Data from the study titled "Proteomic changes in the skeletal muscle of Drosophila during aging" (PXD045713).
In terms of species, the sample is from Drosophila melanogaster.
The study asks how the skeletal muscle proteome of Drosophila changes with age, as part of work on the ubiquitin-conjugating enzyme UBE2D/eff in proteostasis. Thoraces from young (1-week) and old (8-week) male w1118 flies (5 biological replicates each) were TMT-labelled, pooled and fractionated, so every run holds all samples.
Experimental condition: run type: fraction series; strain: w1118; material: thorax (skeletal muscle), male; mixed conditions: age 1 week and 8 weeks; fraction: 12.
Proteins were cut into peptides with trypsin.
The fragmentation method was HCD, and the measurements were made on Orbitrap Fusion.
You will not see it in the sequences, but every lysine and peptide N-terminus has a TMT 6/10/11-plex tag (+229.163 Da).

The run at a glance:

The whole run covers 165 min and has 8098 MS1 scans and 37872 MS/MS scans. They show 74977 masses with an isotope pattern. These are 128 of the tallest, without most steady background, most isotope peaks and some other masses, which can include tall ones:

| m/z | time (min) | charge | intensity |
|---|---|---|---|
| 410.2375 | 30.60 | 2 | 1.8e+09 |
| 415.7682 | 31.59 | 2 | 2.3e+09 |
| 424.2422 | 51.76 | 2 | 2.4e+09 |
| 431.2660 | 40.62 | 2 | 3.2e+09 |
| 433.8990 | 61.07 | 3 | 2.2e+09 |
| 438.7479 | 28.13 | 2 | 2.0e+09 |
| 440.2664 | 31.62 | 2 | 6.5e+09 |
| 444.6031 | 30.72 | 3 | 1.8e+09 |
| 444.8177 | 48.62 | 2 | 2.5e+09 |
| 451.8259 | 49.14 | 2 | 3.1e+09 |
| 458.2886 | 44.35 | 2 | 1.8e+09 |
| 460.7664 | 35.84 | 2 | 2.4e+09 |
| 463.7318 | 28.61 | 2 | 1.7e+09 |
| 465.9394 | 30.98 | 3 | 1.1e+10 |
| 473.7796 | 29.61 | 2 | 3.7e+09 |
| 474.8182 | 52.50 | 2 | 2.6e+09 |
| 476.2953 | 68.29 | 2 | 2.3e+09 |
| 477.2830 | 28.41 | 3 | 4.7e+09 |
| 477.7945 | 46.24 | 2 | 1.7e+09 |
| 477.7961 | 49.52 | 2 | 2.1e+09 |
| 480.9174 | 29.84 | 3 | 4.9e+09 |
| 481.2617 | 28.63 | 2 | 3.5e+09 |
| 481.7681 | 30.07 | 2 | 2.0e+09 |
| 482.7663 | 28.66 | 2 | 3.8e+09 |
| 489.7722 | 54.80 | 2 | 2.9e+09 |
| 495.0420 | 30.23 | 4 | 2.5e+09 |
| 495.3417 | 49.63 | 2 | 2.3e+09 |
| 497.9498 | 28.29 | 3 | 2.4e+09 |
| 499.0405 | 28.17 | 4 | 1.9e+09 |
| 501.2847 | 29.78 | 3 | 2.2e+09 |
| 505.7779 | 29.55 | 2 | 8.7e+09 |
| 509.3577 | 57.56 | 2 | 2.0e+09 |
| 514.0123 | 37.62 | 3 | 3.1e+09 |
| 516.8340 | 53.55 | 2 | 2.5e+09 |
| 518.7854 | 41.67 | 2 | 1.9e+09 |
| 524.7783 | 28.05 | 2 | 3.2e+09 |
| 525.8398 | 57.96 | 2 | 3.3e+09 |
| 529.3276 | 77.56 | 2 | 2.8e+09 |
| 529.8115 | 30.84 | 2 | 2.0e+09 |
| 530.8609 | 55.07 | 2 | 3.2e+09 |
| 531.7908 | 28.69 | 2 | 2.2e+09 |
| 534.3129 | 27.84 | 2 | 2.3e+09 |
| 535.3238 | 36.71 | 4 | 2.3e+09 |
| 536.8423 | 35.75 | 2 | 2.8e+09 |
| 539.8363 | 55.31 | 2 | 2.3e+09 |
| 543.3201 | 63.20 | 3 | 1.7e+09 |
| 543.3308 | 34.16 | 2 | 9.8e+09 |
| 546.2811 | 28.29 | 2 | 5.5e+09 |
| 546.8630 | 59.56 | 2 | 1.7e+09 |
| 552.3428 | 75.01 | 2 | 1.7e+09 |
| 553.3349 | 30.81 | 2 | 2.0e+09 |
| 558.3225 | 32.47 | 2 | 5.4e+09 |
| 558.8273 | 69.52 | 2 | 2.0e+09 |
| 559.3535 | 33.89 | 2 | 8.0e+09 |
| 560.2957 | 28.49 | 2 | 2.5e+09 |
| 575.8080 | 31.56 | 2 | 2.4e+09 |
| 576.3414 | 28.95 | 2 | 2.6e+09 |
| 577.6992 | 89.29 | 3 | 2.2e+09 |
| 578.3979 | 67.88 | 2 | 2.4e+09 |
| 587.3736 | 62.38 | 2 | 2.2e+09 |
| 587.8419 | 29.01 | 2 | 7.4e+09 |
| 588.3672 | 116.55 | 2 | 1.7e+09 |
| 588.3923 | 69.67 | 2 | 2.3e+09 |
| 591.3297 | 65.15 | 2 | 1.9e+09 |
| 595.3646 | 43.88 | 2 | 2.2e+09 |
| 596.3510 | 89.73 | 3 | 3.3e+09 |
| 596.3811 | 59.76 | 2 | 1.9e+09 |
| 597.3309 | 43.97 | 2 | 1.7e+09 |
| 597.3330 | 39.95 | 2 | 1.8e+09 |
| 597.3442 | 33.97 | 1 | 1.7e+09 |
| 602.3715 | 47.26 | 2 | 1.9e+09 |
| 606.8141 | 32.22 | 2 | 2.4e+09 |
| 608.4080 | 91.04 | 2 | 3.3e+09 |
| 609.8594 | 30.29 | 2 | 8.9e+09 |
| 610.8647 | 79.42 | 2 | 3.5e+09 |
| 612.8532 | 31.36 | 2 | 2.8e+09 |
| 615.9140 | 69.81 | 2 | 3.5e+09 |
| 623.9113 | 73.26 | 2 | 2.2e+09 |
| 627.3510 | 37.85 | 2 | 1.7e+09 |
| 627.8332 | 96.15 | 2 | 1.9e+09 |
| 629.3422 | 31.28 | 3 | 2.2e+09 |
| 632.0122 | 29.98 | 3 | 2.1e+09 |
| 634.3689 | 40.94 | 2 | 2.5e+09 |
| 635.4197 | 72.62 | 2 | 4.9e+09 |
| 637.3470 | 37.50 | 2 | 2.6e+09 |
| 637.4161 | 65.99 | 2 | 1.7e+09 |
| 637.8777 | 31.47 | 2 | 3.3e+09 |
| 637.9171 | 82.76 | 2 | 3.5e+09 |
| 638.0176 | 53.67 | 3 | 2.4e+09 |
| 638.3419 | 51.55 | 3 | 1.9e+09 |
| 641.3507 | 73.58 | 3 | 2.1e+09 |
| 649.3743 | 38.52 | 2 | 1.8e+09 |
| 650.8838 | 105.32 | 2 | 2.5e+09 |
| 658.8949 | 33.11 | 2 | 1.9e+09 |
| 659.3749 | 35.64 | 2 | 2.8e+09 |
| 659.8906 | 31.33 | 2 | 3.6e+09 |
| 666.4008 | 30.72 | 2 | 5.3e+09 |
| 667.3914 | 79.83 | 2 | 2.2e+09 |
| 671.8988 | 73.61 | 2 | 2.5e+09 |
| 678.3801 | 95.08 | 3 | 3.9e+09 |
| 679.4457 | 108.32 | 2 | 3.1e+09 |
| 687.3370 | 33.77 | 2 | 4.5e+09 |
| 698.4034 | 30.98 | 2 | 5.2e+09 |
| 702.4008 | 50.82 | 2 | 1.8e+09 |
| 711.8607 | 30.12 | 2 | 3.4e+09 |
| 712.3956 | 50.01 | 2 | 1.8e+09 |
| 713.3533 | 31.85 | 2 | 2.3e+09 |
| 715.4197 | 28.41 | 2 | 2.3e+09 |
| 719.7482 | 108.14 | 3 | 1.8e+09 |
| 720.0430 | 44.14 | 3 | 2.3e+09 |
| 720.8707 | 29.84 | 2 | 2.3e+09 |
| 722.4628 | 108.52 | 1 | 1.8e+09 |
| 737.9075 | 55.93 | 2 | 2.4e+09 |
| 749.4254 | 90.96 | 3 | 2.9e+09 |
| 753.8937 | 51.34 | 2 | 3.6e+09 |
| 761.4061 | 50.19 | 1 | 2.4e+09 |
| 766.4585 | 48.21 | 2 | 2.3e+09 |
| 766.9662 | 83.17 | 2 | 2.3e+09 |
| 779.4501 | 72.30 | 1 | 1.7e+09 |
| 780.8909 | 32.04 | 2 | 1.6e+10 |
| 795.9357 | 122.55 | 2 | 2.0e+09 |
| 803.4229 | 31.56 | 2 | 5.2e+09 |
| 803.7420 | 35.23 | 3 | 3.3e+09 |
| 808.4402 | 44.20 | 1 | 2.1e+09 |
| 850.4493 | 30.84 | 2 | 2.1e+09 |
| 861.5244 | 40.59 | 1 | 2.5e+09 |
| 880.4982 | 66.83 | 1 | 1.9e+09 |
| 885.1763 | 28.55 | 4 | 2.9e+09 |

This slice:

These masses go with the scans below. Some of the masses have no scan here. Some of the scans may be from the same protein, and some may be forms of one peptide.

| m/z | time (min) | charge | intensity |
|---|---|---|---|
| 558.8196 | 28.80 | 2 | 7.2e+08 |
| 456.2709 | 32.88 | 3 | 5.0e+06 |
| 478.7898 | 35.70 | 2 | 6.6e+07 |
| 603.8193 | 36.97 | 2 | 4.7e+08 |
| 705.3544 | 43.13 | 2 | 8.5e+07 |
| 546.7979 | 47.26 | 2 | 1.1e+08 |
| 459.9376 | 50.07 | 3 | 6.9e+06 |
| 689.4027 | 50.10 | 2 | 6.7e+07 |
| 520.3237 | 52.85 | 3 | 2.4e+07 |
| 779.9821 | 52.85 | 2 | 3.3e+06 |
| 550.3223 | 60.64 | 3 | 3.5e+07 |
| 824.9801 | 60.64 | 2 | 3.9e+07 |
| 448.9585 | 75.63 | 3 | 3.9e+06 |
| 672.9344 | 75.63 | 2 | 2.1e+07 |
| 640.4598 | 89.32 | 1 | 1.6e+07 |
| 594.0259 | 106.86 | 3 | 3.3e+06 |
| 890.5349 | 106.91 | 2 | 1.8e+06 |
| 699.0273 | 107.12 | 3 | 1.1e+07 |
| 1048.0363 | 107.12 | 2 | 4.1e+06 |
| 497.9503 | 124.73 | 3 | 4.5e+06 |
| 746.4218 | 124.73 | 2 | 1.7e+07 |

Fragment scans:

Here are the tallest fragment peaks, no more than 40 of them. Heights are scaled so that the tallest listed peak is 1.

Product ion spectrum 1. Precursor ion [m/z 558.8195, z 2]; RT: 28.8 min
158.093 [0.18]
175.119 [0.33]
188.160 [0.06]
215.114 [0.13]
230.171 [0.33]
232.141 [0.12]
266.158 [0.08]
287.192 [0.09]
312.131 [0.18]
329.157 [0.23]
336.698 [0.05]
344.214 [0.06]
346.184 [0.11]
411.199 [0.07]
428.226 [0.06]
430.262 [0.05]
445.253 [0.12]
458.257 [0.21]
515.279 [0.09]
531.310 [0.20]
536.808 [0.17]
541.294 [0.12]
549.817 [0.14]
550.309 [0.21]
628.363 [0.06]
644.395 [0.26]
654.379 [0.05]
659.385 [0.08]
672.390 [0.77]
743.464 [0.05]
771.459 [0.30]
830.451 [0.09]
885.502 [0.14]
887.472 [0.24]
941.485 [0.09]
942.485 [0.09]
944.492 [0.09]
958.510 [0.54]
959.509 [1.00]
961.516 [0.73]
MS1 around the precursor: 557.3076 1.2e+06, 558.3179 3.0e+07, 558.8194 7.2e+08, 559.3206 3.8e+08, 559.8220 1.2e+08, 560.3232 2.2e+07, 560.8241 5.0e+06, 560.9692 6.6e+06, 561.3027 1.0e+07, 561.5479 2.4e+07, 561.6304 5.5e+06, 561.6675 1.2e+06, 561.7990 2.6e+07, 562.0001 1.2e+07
Peak assignments:
m/z 672.39: b(5)
m/z 230.17: cleaved tag
m/z 175.12: y(1)
m/z 771.46: b(6)
m/z 644.40: a(5)
m/z 329.16: y(3)-NH3
m/z 458.26: b(3)
m/z 550.31: parent-NH3^2
m/z 158.09: y(1)-NH3
m/z 549.82: parent-H2O^2
m/z 885.50: b(7)
m/z 215.11: y(2)-NH3
m/z 232.14: y(2)
m/z 445.25: y(4)
m/z 541.29: b(4)-H2O
m/z 346.18: y(3)
m/z 830.45: y(8)
m/z 287.19: b(1)
m/z 659.39: y(6)
m/z 344.21: b(2)
m/z 428.23: y(4)-NH3
m/z 430.26: a(3)
m/z 654.38: b(5)-H2O
m/z 743.46: a(6)
Potential peptides:
#1 GGNTIVNGR: firm, 99%
Protein: Bomanin bicipital 3, isoform A (BomBc3, Q9VD48)

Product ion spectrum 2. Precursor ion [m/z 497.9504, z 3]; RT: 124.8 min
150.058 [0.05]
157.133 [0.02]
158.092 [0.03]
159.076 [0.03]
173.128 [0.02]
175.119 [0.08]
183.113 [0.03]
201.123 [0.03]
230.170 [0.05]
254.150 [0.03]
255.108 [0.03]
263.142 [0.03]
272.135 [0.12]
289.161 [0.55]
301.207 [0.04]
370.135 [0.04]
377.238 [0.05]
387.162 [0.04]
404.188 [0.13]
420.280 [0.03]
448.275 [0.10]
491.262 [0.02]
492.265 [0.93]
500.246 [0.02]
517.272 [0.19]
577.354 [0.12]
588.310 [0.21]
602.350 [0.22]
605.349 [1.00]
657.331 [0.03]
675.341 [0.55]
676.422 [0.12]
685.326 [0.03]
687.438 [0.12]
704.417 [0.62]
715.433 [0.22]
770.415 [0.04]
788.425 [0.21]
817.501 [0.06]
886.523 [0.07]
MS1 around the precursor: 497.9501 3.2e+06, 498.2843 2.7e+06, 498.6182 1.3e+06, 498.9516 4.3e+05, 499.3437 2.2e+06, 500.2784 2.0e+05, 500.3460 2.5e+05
Peak assignments:
m/z 605.35: b(3)
m/z 492.27: b(2)
m/z 704.42: b(4)
m/z 289.16: y(2)
m/z 675.34: y(6)
m/z 788.43: y(7)
m/z 588.31: y(5)
m/z 517.27: y(4)
m/z 404.19: y(3)
m/z 577.35: a(3)
m/z 272.14: y(2)-NH3
m/z 676.42: a(4)
m/z 175.12: y(1)
m/z 886.52: b(6)-H2O
m/z 817.50: b(5)
m/z 230.17: cleaved tag
m/z 377.24: b(1)
m/z 770.42: y(7)-H2O
m/z 387.16: y(3)-NH3
m/z 183.11: int. LS-H2O
m/z 159.08: int. SA
m/z 158.09: y(1)-NH3
m/z 657.33: y(6)-H2O
m/z 201.12: int. LS
m/z 173.13: int. LS-CO
m/z 500.25: y(4)-NH3
Potential peptides:
#1 FDLVLSALDNR: firm, 99%
Protein: SUMO-activating enzyme subunit (Uba2, Q7KJV6)

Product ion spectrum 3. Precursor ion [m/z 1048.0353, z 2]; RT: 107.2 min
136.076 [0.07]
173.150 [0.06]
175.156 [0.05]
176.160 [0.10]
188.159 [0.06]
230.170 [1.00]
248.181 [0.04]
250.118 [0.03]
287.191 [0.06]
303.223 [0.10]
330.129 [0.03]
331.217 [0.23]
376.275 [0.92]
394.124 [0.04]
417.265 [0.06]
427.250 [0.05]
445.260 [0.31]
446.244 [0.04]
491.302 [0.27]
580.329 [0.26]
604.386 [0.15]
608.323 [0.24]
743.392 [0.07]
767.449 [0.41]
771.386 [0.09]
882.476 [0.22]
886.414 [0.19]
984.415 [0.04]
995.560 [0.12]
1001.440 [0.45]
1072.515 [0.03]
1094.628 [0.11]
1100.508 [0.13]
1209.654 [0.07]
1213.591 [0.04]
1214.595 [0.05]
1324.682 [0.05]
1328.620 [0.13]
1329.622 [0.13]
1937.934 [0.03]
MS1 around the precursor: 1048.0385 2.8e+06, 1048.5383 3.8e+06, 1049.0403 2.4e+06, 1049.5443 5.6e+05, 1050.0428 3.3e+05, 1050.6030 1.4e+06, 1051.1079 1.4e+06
Peak assignments:
m/z 230.17: cleaved tag
m/z 376.28: y(1)
m/z 1001.44: b(6)
m/z 767.45: y(4)
m/z 445.26: b(2)
m/z 491.30: y(2)
m/z 580.33: a(3)
m/z 608.32: b(3)
m/z 331.22: b(1)
m/z 882.48: y(5)
m/z 886.41: b(5)
m/z 604.39: y(3)
m/z 1329.62: b(9) iso1
m/z 1100.51: b(7)
m/z 1328.62: b(9)
m/z 995.56: y(6)
m/z 1094.63: y(7)
m/z 303.22: a(1)
m/z 771.39: b(4)
m/z 1209.65: y(8)
m/z 743.39: a(4)
m/z 136.08: immonium Y
m/z 417.27: a(2)
m/z 1324.68: y(9)
m/z 427.25: b(2)-H2O
m/z 1214.60: b(8) iso1
m/z 1213.59: b(8)
m/z 984.42: b(6)-NH3
m/z 394.12: int. YDD
m/z 1072.52: a(7)
m/z 330.13: int. DDV
Potential peptides:
#1 TNYYDDVIDYIDK: firm, 99%
Protein: Flightin (fln, P35554)

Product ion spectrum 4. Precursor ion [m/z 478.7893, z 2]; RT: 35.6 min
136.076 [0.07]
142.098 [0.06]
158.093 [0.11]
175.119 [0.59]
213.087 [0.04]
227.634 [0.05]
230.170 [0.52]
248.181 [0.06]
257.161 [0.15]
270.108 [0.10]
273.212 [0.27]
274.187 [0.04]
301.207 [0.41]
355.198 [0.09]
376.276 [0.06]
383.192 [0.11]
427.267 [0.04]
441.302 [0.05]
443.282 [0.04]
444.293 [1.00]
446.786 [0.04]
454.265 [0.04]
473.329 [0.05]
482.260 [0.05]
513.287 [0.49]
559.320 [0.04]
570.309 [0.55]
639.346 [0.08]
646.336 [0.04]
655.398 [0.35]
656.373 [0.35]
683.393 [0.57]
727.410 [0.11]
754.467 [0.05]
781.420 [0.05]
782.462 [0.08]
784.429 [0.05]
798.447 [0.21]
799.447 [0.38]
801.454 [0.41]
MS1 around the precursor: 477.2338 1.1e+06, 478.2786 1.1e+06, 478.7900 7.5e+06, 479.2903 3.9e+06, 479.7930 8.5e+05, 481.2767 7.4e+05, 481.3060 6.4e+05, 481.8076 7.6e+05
Peak assignments:
m/z 444.29: y(4)
m/z 175.12: y(1)
m/z 683.39: b(5)
m/z 570.31: b(4)
m/z 230.17: cleaved tag
m/z 513.29: b(3)
m/z 301.21: b(1)
m/z 655.40: a(5)
m/z 656.37: y(6)
m/z 273.21: a(1)
m/z 257.16: y(2)-NH3
m/z 158.09: y(1)-NH3
m/z 383.19: int. PDGL
m/z 270.11: int. PDG
m/z 782.46: b(6)
m/z 639.35: y(6)-NH3
m/z 754.47: a(6)
m/z 482.26: int. PDGLV
m/z 274.19: y(2)
m/z 427.27: y(4)-NH3
m/z 559.32: y(5)
m/z 213.09: int. PD
Potential peptides:
#1 APDGLVR: firm, 99%
Protein: Cuticular protein 73D, isoform B (Cpr73D, Q9VVC3)

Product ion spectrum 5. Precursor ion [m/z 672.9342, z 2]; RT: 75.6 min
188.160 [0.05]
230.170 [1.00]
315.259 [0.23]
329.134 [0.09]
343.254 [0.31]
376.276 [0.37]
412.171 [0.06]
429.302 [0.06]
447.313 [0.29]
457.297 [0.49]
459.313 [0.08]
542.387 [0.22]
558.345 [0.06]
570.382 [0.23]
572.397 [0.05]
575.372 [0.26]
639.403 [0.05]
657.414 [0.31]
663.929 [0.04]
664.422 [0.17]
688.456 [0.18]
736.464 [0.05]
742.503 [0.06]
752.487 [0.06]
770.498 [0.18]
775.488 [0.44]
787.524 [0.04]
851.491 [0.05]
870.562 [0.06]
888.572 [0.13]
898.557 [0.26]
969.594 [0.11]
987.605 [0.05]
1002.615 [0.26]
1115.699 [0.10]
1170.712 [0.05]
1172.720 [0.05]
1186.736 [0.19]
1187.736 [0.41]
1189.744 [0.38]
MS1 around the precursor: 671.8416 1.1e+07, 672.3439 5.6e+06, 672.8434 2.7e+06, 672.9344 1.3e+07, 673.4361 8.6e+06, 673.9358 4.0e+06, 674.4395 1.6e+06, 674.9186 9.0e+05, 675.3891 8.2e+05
Peak assignments:
m/z 230.17: cleaved tag
m/z 457.30: b(2)
m/z 775.49: y(5)
m/z 376.28: y(1)
m/z 657.41: b(4)
m/z 343.25: b(1)
m/z 447.31: y(2)
m/z 575.37: y(3)
m/z 1002.62: y(7)
m/z 898.56: b(6)
m/z 570.38: b(3)
m/z 315.26: a(1)
m/z 542.39: a(3)
m/z 770.50: b(5)
m/z 688.46: y(4)
m/z 664.42: parent-NH3^2
m/z 888.57: y(6)
m/z 969.59: b(7)
m/z 558.35: y(3)-NH3
m/z 429.30: a(2)
m/z 752.49: b(5)-H2O
m/z 742.50: a(5)
m/z 870.56: y(6)-H2O
m/z 639.40: b(4)-H2O
m/z 663.93: parent-H2O^2
Potential peptides:
#1 LNISLQAK: good, 95%
Protein: Unconventional myosin IC (Myo61F, Q23979)

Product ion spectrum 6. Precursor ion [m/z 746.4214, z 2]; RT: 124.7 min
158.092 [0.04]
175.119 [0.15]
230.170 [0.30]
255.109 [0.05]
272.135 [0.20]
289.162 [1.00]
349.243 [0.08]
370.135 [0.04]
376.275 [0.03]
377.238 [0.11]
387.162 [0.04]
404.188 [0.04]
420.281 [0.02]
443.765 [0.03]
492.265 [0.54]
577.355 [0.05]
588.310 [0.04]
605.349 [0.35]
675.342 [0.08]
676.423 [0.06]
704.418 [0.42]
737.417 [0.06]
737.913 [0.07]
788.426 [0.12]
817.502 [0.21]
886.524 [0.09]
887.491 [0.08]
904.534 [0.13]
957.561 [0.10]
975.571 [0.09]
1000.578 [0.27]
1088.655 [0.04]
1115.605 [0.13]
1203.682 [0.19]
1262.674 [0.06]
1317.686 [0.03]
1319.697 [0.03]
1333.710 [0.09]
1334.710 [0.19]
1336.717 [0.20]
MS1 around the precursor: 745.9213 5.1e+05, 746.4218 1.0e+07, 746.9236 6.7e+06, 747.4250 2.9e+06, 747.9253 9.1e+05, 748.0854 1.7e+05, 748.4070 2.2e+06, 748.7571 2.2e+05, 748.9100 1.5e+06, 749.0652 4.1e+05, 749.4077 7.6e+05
The same neutral mass as scan 2, in a different charge state and at about the same time. The peaks in common include that scan's b(4), b(5), y(1), y(2), y(3), y(5), y(6) and y(7).
Peak assignments:
m/z 289.16: y(2)
m/z 492.27: b(2)
m/z 704.42: b(4)
m/z 605.35: b(3)
m/z 230.17: cleaved tag
m/z 1000.58: y(9)
m/z 817.50: b(5)
m/z 272.14: y(2)-NH3
m/z 1203.68: b(9)
m/z 175.12: y(1)
m/z 1115.61: y(10)
m/z 904.53: b(6)
m/z 788.43: y(7)
m/z 377.24: b(1)
m/z 957.56: b(7)-H2O
m/z 886.52: b(6)-H2O
m/z 975.57: b(7)
m/z 887.49: y(8)
m/z 349.24: a(1)
m/z 675.34: y(6)
m/z 737.91: parent-NH3^2
m/z 676.42: a(4)
m/z 737.42: parent-H2O^2
m/z 577.36: a(3)
m/z 387.16: y(3)-NH3
m/z 158.09: y(1)-NH3
m/z 404.19: y(3)
m/z 1088.66: b(8)
m/z 588.31: y(5)
Potential peptides:
#1 FDLVLSALDNR: firm, 99%
Protein: SUMO-activating enzyme subunit (Uba2, Q7KJV6)

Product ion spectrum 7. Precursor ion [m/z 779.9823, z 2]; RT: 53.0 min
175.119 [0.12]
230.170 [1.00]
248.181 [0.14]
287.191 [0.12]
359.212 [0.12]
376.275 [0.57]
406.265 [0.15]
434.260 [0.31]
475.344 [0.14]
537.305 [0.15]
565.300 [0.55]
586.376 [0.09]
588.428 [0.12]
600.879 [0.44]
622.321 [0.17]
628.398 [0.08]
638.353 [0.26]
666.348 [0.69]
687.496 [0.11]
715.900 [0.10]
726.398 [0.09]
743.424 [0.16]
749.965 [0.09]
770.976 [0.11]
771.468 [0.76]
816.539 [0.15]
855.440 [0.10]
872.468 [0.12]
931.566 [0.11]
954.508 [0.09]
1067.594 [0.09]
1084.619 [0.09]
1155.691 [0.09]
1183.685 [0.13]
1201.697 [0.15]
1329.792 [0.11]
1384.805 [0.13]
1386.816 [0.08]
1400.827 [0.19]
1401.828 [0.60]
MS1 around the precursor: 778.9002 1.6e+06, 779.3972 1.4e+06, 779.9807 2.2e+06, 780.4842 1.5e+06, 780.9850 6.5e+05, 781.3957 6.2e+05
Peak assignments:
m/z 230.17: cleaved tag
m/z 771.47: parent-NH3^2
m/z 376.28: y(1)
m/z 600.88: y(8)^2
m/z 743.42: b(4)
m/z 816.54: y(5)
m/z 475.34: y(2)
m/z 1183.69: b(8)
m/z 872.47: b(5)
m/z 359.21: b(1)
m/z 588.43: y(3)
m/z 931.57: y(6)
m/z 687.50: y(4)
m/z 770.98: parent-H2O^2
m/z 855.44: b(5)-NH3
m/z 1084.62: b(7)
m/z 1155.69: a(8)
m/z 954.51: b(6)-NH3
m/z 726.40: b(4)-NH3
m/z 1067.59: b(7)-NH3
m/z 628.40: b(3)
Potential peptides:
#1 ELRDEVLVK: firm, 99%
Protein: SUMO-activating enzyme subunit (Uba2, Q7KJV6)

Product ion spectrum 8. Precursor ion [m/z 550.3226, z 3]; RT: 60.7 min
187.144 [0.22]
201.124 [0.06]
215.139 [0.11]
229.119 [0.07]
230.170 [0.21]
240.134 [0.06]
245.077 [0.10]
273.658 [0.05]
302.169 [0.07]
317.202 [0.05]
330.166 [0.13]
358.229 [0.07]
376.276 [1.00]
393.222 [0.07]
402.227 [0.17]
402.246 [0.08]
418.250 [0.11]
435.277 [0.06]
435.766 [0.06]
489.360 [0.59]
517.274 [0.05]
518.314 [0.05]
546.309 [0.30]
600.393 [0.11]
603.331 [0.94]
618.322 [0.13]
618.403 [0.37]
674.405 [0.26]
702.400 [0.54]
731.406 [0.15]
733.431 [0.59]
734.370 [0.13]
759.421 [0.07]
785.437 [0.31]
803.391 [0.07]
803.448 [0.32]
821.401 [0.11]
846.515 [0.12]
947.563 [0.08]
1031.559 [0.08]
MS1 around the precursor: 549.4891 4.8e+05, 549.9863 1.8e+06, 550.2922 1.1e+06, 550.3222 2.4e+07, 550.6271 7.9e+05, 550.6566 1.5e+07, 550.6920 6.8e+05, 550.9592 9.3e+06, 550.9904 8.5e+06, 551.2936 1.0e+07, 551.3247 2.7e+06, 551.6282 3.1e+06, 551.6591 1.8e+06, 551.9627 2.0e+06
Peak assignments:
m/z 376.28: y(1)
m/z 603.33: b(4)
m/z 489.36: y(2)
m/z 733.43: y(4)
m/z 702.40: b(5)
m/z 618.40: y(3)
m/z 803.45: b(6)
m/z 785.44: b(6)-H2O
m/z 546.31: b(3)
m/z 674.41: a(5)
m/z 187.14: int. TL-CO
m/z 230.17: cleaved tag
m/z 330.17: int. TLD
m/z 846.52: y(5)
m/z 418.25: b(2)
m/z 600.39: y(3)-H2O
m/z 215.14: int. TL
m/z 245.08: int. DE
m/z 947.56: y(6)
m/z 1031.56: b(8)
m/z 229.12: int. LD
m/z 201.12: int. VT
m/z 317.20: b(1)
m/z 518.31: a(3)
Potential peptides:
#1 STQGVTLDEIK: firm, 99%
Protein: Protein phosphatase 1 regulatory subunit 12B (Mbs, M9NEB2)
Probable second peptide in the scan: QFNDSVLTDVQR, charge 3, m/z 550.96; its peaks: y(3) 402.25, y(4) 517.27, y(5) 618.32, y(6) 731.41, b(4) 734.37, b(5) 821.40

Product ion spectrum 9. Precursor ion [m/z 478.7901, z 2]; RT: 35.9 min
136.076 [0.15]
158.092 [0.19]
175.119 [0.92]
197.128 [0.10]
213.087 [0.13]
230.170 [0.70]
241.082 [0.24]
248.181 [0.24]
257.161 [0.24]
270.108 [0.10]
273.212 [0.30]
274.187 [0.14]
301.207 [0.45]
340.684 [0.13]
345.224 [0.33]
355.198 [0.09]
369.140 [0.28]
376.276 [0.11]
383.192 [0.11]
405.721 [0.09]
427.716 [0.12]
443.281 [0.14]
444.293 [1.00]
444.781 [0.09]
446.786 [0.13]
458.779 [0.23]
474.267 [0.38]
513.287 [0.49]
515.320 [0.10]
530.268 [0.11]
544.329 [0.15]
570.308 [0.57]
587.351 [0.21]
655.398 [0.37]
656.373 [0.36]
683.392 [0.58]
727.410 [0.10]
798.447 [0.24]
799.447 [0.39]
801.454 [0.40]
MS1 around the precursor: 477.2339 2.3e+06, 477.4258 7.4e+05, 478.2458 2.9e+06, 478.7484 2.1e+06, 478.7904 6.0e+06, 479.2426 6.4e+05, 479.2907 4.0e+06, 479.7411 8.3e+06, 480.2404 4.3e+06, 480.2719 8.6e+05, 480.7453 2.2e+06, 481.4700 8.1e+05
The same precursor as scan 4 and at about the same time. Recurring here: that scan's b(1), b(3), b(4), b(5), y(1), y(2), y(4) and y(6).
Peak assignments:
m/z 444.29: y(4)
m/z 175.12: y(1)
m/z 230.17: cleaved tag
m/z 683.39: b(5)
m/z 570.31: b(4)
m/z 513.29: b(3)
m/z 301.21: b(1)
m/z 655.40: a(5)
m/z 656.37: y(6)
m/z 273.21: a(1)
m/z 257.16: y(2)-NH3
m/z 158.09: y(1)-NH3
m/z 274.19: y(2)
m/z 213.09: int. PD
m/z 383.19: int. PDGL
m/z 270.11: int. PDG
Potential peptides:
#1 APDGLVR: firm, 98%
Protein: Cuticular protein 73D, isoform B (Cpr73D, Q9VVC3)

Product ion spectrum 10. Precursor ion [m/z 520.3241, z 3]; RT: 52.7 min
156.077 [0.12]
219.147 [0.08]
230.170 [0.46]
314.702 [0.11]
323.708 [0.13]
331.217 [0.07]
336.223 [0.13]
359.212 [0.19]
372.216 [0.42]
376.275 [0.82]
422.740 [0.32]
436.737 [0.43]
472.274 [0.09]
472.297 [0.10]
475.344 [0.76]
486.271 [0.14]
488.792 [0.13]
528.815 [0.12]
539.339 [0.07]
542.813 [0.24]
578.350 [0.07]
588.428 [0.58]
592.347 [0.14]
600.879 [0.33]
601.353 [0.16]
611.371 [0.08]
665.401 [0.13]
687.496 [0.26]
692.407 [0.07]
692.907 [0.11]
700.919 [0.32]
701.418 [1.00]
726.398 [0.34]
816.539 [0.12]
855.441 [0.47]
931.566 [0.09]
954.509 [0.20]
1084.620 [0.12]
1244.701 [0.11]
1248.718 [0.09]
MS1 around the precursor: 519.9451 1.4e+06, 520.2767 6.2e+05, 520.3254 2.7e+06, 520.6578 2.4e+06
Same neutral mass as scan 7, in a different charge state and at about the same time. The peaks in common include that scan's b(7), y(1), y(2), y(3), y(4), y(5), y(6) and y(8)^2.
Peak assignments:
m/z 376.28: y(1)
m/z 475.34: y(2)
m/z 588.43: y(3)
m/z 855.44: b(5)-NH3
m/z 230.17: cleaved tag
m/z 436.74: b(5)^2
m/z 372.22: b(4)^2
m/z 726.40: b(4)-NH3
m/z 600.88: y(8)^2
m/z 687.50: y(4)
m/z 542.81: b(7)^2
m/z 954.51: b(6)-NH3
m/z 359.21: b(1)
m/z 592.35: b(8)^2
m/z 486.27: b(6)^2
m/z 816.54: y(5)
m/z 1084.62: b(7)
m/z 314.70: b(3)^2
m/z 472.30: b(2)
m/z 931.57: y(6)
m/z 611.37: b(3)-NH3
m/z 331.22: a(1)
Potential peptides:
#1 ELRDEVLVK: firm, 99%
Protein: SUMO-activating enzyme subunit (Uba2, Q7KJV6)

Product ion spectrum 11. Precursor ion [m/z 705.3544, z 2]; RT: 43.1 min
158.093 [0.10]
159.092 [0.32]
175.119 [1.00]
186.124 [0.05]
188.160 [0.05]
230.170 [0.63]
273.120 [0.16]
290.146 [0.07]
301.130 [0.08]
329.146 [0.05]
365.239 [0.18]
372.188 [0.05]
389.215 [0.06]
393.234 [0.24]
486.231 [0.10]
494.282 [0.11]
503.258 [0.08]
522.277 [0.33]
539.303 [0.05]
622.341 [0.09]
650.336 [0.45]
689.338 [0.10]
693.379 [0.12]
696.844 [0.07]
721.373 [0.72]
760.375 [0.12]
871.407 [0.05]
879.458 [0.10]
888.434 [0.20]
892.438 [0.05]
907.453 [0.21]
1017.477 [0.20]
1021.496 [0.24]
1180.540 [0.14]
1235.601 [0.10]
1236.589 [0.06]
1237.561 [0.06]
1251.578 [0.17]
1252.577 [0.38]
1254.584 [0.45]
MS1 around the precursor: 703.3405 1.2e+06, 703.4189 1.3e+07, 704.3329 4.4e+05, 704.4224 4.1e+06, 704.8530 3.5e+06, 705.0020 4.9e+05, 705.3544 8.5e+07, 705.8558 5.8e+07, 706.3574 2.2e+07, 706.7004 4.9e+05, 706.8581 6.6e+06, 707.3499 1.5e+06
Peak assignments:
m/z 175.12: y(1)
m/z 721.37: b(4)
m/z 230.17: cleaved tag
m/z 650.34: b(3)
m/z 522.28: b(2)
m/z 159.09: immonium W
m/z 1021.50: b(6)
m/z 393.23: b(1)
m/z 907.45: b(5)
m/z 888.43: y(7)
m/z 1017.48: y(8)
m/z 365.24: a(1)
m/z 273.12: y(2)-NH3
m/z 760.38: y(6)
m/z 693.38: a(4)
m/z 494.28: a(2)
m/z 158.09: y(1)-NH3
m/z 689.34: y(5)
m/z 486.23: y(4)-NH3
m/z 879.46: a(5)
m/z 1235.60: b(8)
m/z 622.34: a(3)
m/z 301.13: int. WN
m/z 503.26: y(4)
m/z 290.15: y(2)
m/z 696.84: parent-NH3^2
m/z 389.22: y(3)
m/z 329.15: int. EQA
m/z 871.41: y(7)-NH3
m/z 372.19: y(3)-NH3
Potential peptides:
#1 YEQAWNVDR: firm, 99%
Protein: Multiple inositol polyphosphate phosphatase 1 (Mipp1, Q9VV72)

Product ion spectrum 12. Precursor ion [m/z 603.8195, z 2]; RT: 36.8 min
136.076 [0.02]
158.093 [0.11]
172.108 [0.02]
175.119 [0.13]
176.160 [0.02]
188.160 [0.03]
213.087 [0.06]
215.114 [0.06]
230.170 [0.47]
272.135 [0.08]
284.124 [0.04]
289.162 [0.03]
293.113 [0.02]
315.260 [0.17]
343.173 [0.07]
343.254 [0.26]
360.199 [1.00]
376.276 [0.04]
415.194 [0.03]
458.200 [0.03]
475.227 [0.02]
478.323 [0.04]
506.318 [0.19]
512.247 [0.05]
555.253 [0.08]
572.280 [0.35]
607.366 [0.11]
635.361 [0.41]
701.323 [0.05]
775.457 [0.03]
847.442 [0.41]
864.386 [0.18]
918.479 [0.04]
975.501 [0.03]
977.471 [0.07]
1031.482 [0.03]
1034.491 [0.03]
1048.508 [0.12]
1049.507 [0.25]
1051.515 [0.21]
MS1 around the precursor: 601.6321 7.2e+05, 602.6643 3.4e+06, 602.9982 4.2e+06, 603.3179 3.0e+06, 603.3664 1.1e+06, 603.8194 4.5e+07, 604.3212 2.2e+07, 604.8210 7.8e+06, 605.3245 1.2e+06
Peak assignments:
m/z 360.20: y(4)
m/z 230.17: cleaved tag
m/z 847.44: b(5)
m/z 635.36: b(3)
m/z 572.28: y(6)
m/z 343.25: b(1)
m/z 506.32: b(2)
m/z 864.39: y(8)
m/z 315.26: a(1)
m/z 175.12: y(1)
m/z 158.09: y(1)-NH3
m/z 607.37: a(3)
m/z 272.14: y(3)-NH3
m/z 555.25: y(6)-NH3
m/z 343.17: y(4)-NH3
m/z 215.11: y(2)-NH3
m/z 213.09: int. PD
m/z 701.32: y(7)
m/z 478.32: a(2)
m/z 918.48: b(6)
m/z 284.12: int. PDA
m/z 289.16: y(3)
m/z 975.50: b(7)
m/z 458.20: y(5)-NH3
m/z 136.08: immonium Y
m/z 475.23: y(5)
m/z 293.11: int. YE
Potential peptides:
#1 LYEPDAGGR: firm, 99%
Protein: Proteasome subunit alpha type-3 (Prosalpha7, Q9V5C6)

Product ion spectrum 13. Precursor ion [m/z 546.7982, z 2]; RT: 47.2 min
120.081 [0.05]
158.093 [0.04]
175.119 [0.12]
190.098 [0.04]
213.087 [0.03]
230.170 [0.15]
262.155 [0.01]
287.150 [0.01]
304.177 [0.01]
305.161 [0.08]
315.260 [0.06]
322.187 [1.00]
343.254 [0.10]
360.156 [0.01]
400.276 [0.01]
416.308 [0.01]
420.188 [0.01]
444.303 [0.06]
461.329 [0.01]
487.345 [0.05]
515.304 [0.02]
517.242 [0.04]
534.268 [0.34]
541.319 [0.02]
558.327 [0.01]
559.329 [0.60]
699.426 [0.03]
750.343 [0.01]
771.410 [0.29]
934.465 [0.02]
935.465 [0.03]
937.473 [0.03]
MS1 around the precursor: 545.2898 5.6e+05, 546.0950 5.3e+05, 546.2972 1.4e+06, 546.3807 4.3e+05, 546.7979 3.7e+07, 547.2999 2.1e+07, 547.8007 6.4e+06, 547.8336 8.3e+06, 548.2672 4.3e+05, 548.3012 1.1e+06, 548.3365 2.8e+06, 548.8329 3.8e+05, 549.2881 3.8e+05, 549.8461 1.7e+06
Peak assignments:
m/z 322.19: y(2)
m/z 559.33: b(3)
m/z 534.27: y(4)
m/z 771.41: b(5)
m/z 230.17: cleaved tag
m/z 175.12: y(1)
m/z 343.25: b(1)
m/z 305.16: y(2)-NH3
m/z 315.26: a(1)
m/z 444.30: b(2)
m/z 120.08: immonium F
m/z 517.24: y(4)-NH3
m/z 158.09: y(1)-NH3
m/z 213.09: int. DP
m/z 541.32: b(3)-H2O
m/z 750.34: y(6)
m/z 420.19: y(3)-NH3
m/z 360.16: int. PDF
m/z 304.18: y(2)-H2O
m/z 416.31: a(2)
Potential peptides:
#1 LTDPDFR: firm, 99%
Protein: Cuticular protein 73D, isoform B (Cpr73D, Q9VVC3)

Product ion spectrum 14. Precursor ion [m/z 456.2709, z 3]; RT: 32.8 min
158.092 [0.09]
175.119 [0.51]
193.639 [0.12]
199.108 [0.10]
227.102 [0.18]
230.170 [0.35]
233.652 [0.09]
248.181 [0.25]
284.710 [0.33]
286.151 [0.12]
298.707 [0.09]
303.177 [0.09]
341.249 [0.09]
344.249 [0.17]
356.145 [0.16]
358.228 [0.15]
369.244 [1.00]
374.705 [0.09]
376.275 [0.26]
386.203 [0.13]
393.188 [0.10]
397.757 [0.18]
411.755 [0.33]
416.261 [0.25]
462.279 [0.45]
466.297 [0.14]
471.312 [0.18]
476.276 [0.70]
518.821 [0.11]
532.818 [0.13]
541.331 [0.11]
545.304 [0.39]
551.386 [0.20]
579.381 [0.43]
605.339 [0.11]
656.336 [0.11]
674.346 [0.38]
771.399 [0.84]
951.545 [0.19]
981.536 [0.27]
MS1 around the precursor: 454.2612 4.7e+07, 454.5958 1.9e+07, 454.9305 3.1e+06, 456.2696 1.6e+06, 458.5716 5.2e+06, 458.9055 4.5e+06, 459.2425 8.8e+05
Peak assignments:
m/z 771.40: y(6)
m/z 476.28: b(6)^2
m/z 175.12: y(1)
m/z 579.38: b(3)-NH3
m/z 545.30: y(4)
m/z 674.35: y(5)
m/z 230.17: cleaved tag
m/z 411.76: b(5)^2
m/z 981.54: y(8)
m/z 416.26: y(3)
m/z 951.55: b(6)
m/z 227.10: int. PE
m/z 356.15: int. PEE
m/z 466.30: b(2)-NH3
m/z 532.82: b(7)^2
m/z 386.20: y(6)^2
m/z 193.64: b(1)^2
m/z 286.15: y(2)-NH3
m/z 656.34: y(5)-H2O
m/z 199.11: int. PE-CO
m/z 158.09: y(1)-NH3
m/z 298.71: b(3)^2
m/z 233.65: b(2)-NH3^2
m/z 303.18: y(2)
Potential peptides:
#1 RPLPEELQR: firm, 99%
Protein: Rabconnectin-3B, isoform A (Rbcn-3B, Q9W543)

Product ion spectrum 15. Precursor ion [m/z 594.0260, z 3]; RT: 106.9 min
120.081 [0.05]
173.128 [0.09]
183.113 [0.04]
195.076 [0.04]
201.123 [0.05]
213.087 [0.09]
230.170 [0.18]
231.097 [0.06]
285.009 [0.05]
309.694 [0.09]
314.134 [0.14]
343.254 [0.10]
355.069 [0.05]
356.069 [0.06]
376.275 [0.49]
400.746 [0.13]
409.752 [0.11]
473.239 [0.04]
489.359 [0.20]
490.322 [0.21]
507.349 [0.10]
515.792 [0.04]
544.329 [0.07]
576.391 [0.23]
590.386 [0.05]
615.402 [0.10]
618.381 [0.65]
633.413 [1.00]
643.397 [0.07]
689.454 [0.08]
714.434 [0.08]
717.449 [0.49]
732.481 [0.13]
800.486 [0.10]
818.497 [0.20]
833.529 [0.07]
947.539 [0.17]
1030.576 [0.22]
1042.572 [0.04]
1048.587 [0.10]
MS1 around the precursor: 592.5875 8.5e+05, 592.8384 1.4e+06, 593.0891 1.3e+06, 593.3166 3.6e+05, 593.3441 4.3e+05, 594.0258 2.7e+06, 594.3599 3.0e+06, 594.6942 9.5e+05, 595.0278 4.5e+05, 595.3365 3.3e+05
Peak assignments:
m/z 633.41: y(4)
m/z 618.38: b(3)
m/z 376.28: y(1)
m/z 717.45: b(4)
m/z 576.39: y(3)
m/z 1030.58: b(7)-H2O
m/z 490.32: b(2)
m/z 489.36: y(2)
m/z 818.50: b(5)
m/z 230.17: cleaved tag
m/z 947.54: b(6)
m/z 732.48: y(5)
m/z 800.49: b(5)-H2O
m/z 343.25: b(1)
m/z 615.40: y(4)-H2O
m/z 1048.59: b(7)
m/z 173.13: int. VT-CO
m/z 213.09: int. TE-H2O
m/z 689.45: a(4)
m/z 833.53: y(6)
m/z 231.10: int. TE
m/z 590.39: a(3)
m/z 120.08: immonium F
m/z 201.12: int. VT
m/z 183.11: int. VT-H2O
Potential peptides:
#1 LFQVTETVGSLK: firm, 99%
Protein: Biogenesis of lysosome-related organelles complex 1 subunit 5 (Muted, Q0KI28)

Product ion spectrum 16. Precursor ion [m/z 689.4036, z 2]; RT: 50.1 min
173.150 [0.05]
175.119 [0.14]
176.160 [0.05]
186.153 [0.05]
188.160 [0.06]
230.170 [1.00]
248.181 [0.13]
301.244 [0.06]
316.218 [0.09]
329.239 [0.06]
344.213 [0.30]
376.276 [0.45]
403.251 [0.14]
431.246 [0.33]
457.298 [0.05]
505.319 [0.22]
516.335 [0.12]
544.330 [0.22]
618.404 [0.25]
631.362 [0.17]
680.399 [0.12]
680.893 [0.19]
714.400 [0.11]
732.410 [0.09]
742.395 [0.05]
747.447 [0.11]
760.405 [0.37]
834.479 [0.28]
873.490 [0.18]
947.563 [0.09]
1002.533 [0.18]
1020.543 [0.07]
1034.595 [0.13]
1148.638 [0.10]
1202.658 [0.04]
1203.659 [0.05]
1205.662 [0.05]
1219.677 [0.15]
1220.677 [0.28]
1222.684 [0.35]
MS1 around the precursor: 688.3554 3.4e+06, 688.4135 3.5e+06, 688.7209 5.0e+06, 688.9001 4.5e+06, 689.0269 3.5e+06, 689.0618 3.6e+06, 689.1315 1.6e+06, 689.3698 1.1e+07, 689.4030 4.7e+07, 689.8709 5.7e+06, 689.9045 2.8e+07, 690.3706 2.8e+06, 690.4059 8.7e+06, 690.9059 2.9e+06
Peak assignments:
m/z 230.17: cleaved tag
m/z 376.28: y(1)
m/z 760.41: b(5)
m/z 431.25: b(2)
m/z 344.21: b(1)
m/z 834.48: y(5)
m/z 618.40: y(3)
m/z 544.33: b(3)
m/z 505.32: y(2)
m/z 680.89: parent-NH3^2
m/z 1002.53: b(7)
m/z 873.49: b(6)
m/z 631.36: b(4)
m/z 403.25: a(2)
m/z 1034.60: y(7)
m/z 680.40: parent-H2O^2
m/z 516.34: a(3)
m/z 747.45: y(4)
m/z 947.56: y(6)
m/z 316.22: a(1)
m/z 732.41: a(5)
m/z 742.40: b(5)-H2O
Potential peptides:
#1 NSLSELEK: firm, 99%
Protein: Protein phosphatase 1 regulatory subunit 12B (Mbs, M9NEB2)

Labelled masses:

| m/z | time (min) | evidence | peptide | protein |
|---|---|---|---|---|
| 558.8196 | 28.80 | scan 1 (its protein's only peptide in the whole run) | GGNTIVNGR | BomBc3 (rests on one peptide) |
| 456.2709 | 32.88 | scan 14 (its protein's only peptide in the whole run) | RPLPEELQR | Rbcn-3B (rests on one peptide) |
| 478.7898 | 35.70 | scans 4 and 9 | APDGLVR | Cpr73D |
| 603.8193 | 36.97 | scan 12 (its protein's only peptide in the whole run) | LYEPDAGGR | Prosalpha7 (rests on one peptide) |
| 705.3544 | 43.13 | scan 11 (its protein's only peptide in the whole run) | YEQAWNVDR | Mipp1 (rests on one peptide) |
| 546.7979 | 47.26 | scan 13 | LTDPDFR | Cpr73D |
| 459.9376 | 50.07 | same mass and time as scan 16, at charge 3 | NSLSELEK | Mbs |
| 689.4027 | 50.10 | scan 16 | NSLSELEK | Mbs |
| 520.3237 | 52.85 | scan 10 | ELRDEVLVK | Uba2 |
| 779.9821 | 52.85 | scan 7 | ELRDEVLVK | Uba2 |
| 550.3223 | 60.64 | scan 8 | STQGVTLDEIK | Mbs |
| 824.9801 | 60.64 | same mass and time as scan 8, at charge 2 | STQGVTLDEIK | Mbs |
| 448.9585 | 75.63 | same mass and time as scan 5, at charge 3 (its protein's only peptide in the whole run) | LNISLQAK | Myo61F (rests on one peptide) |
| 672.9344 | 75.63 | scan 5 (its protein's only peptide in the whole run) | LNISLQAK | Myo61F (rests on one peptide) |
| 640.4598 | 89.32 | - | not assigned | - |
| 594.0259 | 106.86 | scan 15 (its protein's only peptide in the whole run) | LFQVTETVGSLK | Muted (rests on one peptide) |
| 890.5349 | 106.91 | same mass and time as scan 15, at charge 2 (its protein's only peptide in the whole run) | LFQVTETVGSLK | Muted (rests on one peptide) |
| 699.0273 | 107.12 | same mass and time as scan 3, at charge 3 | TNYYDDVIDYIDK | fln |
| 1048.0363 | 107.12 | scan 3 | TNYYDDVIDYIDK | fln |
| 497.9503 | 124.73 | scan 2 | FDLVLSALDNR | Uba2 |
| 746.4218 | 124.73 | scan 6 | FDLVLSALDNR | Uba2 |

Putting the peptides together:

- Scans 2, 6, 7 and 10: 2 peptides of SUMO-activating enzyme subunit (Uba2, Q7KJV6). These scans cover residues 111-121 and 478-486 of its 700 residues.
- Scans 4, 9 and 13: 2 peptides of Cuticular protein 73D, isoform B (Cpr73D, Q9VVC3). These scans cover residues 230-236 and 283-289 of its 597 residues.
- Scans 8 and 16: 2 peptides of Protein phosphatase 1 regulatory subunit 12B (Mbs, M9NEB2). These scans cover residues 634-644 and 1220-1227 of its 1273 residues.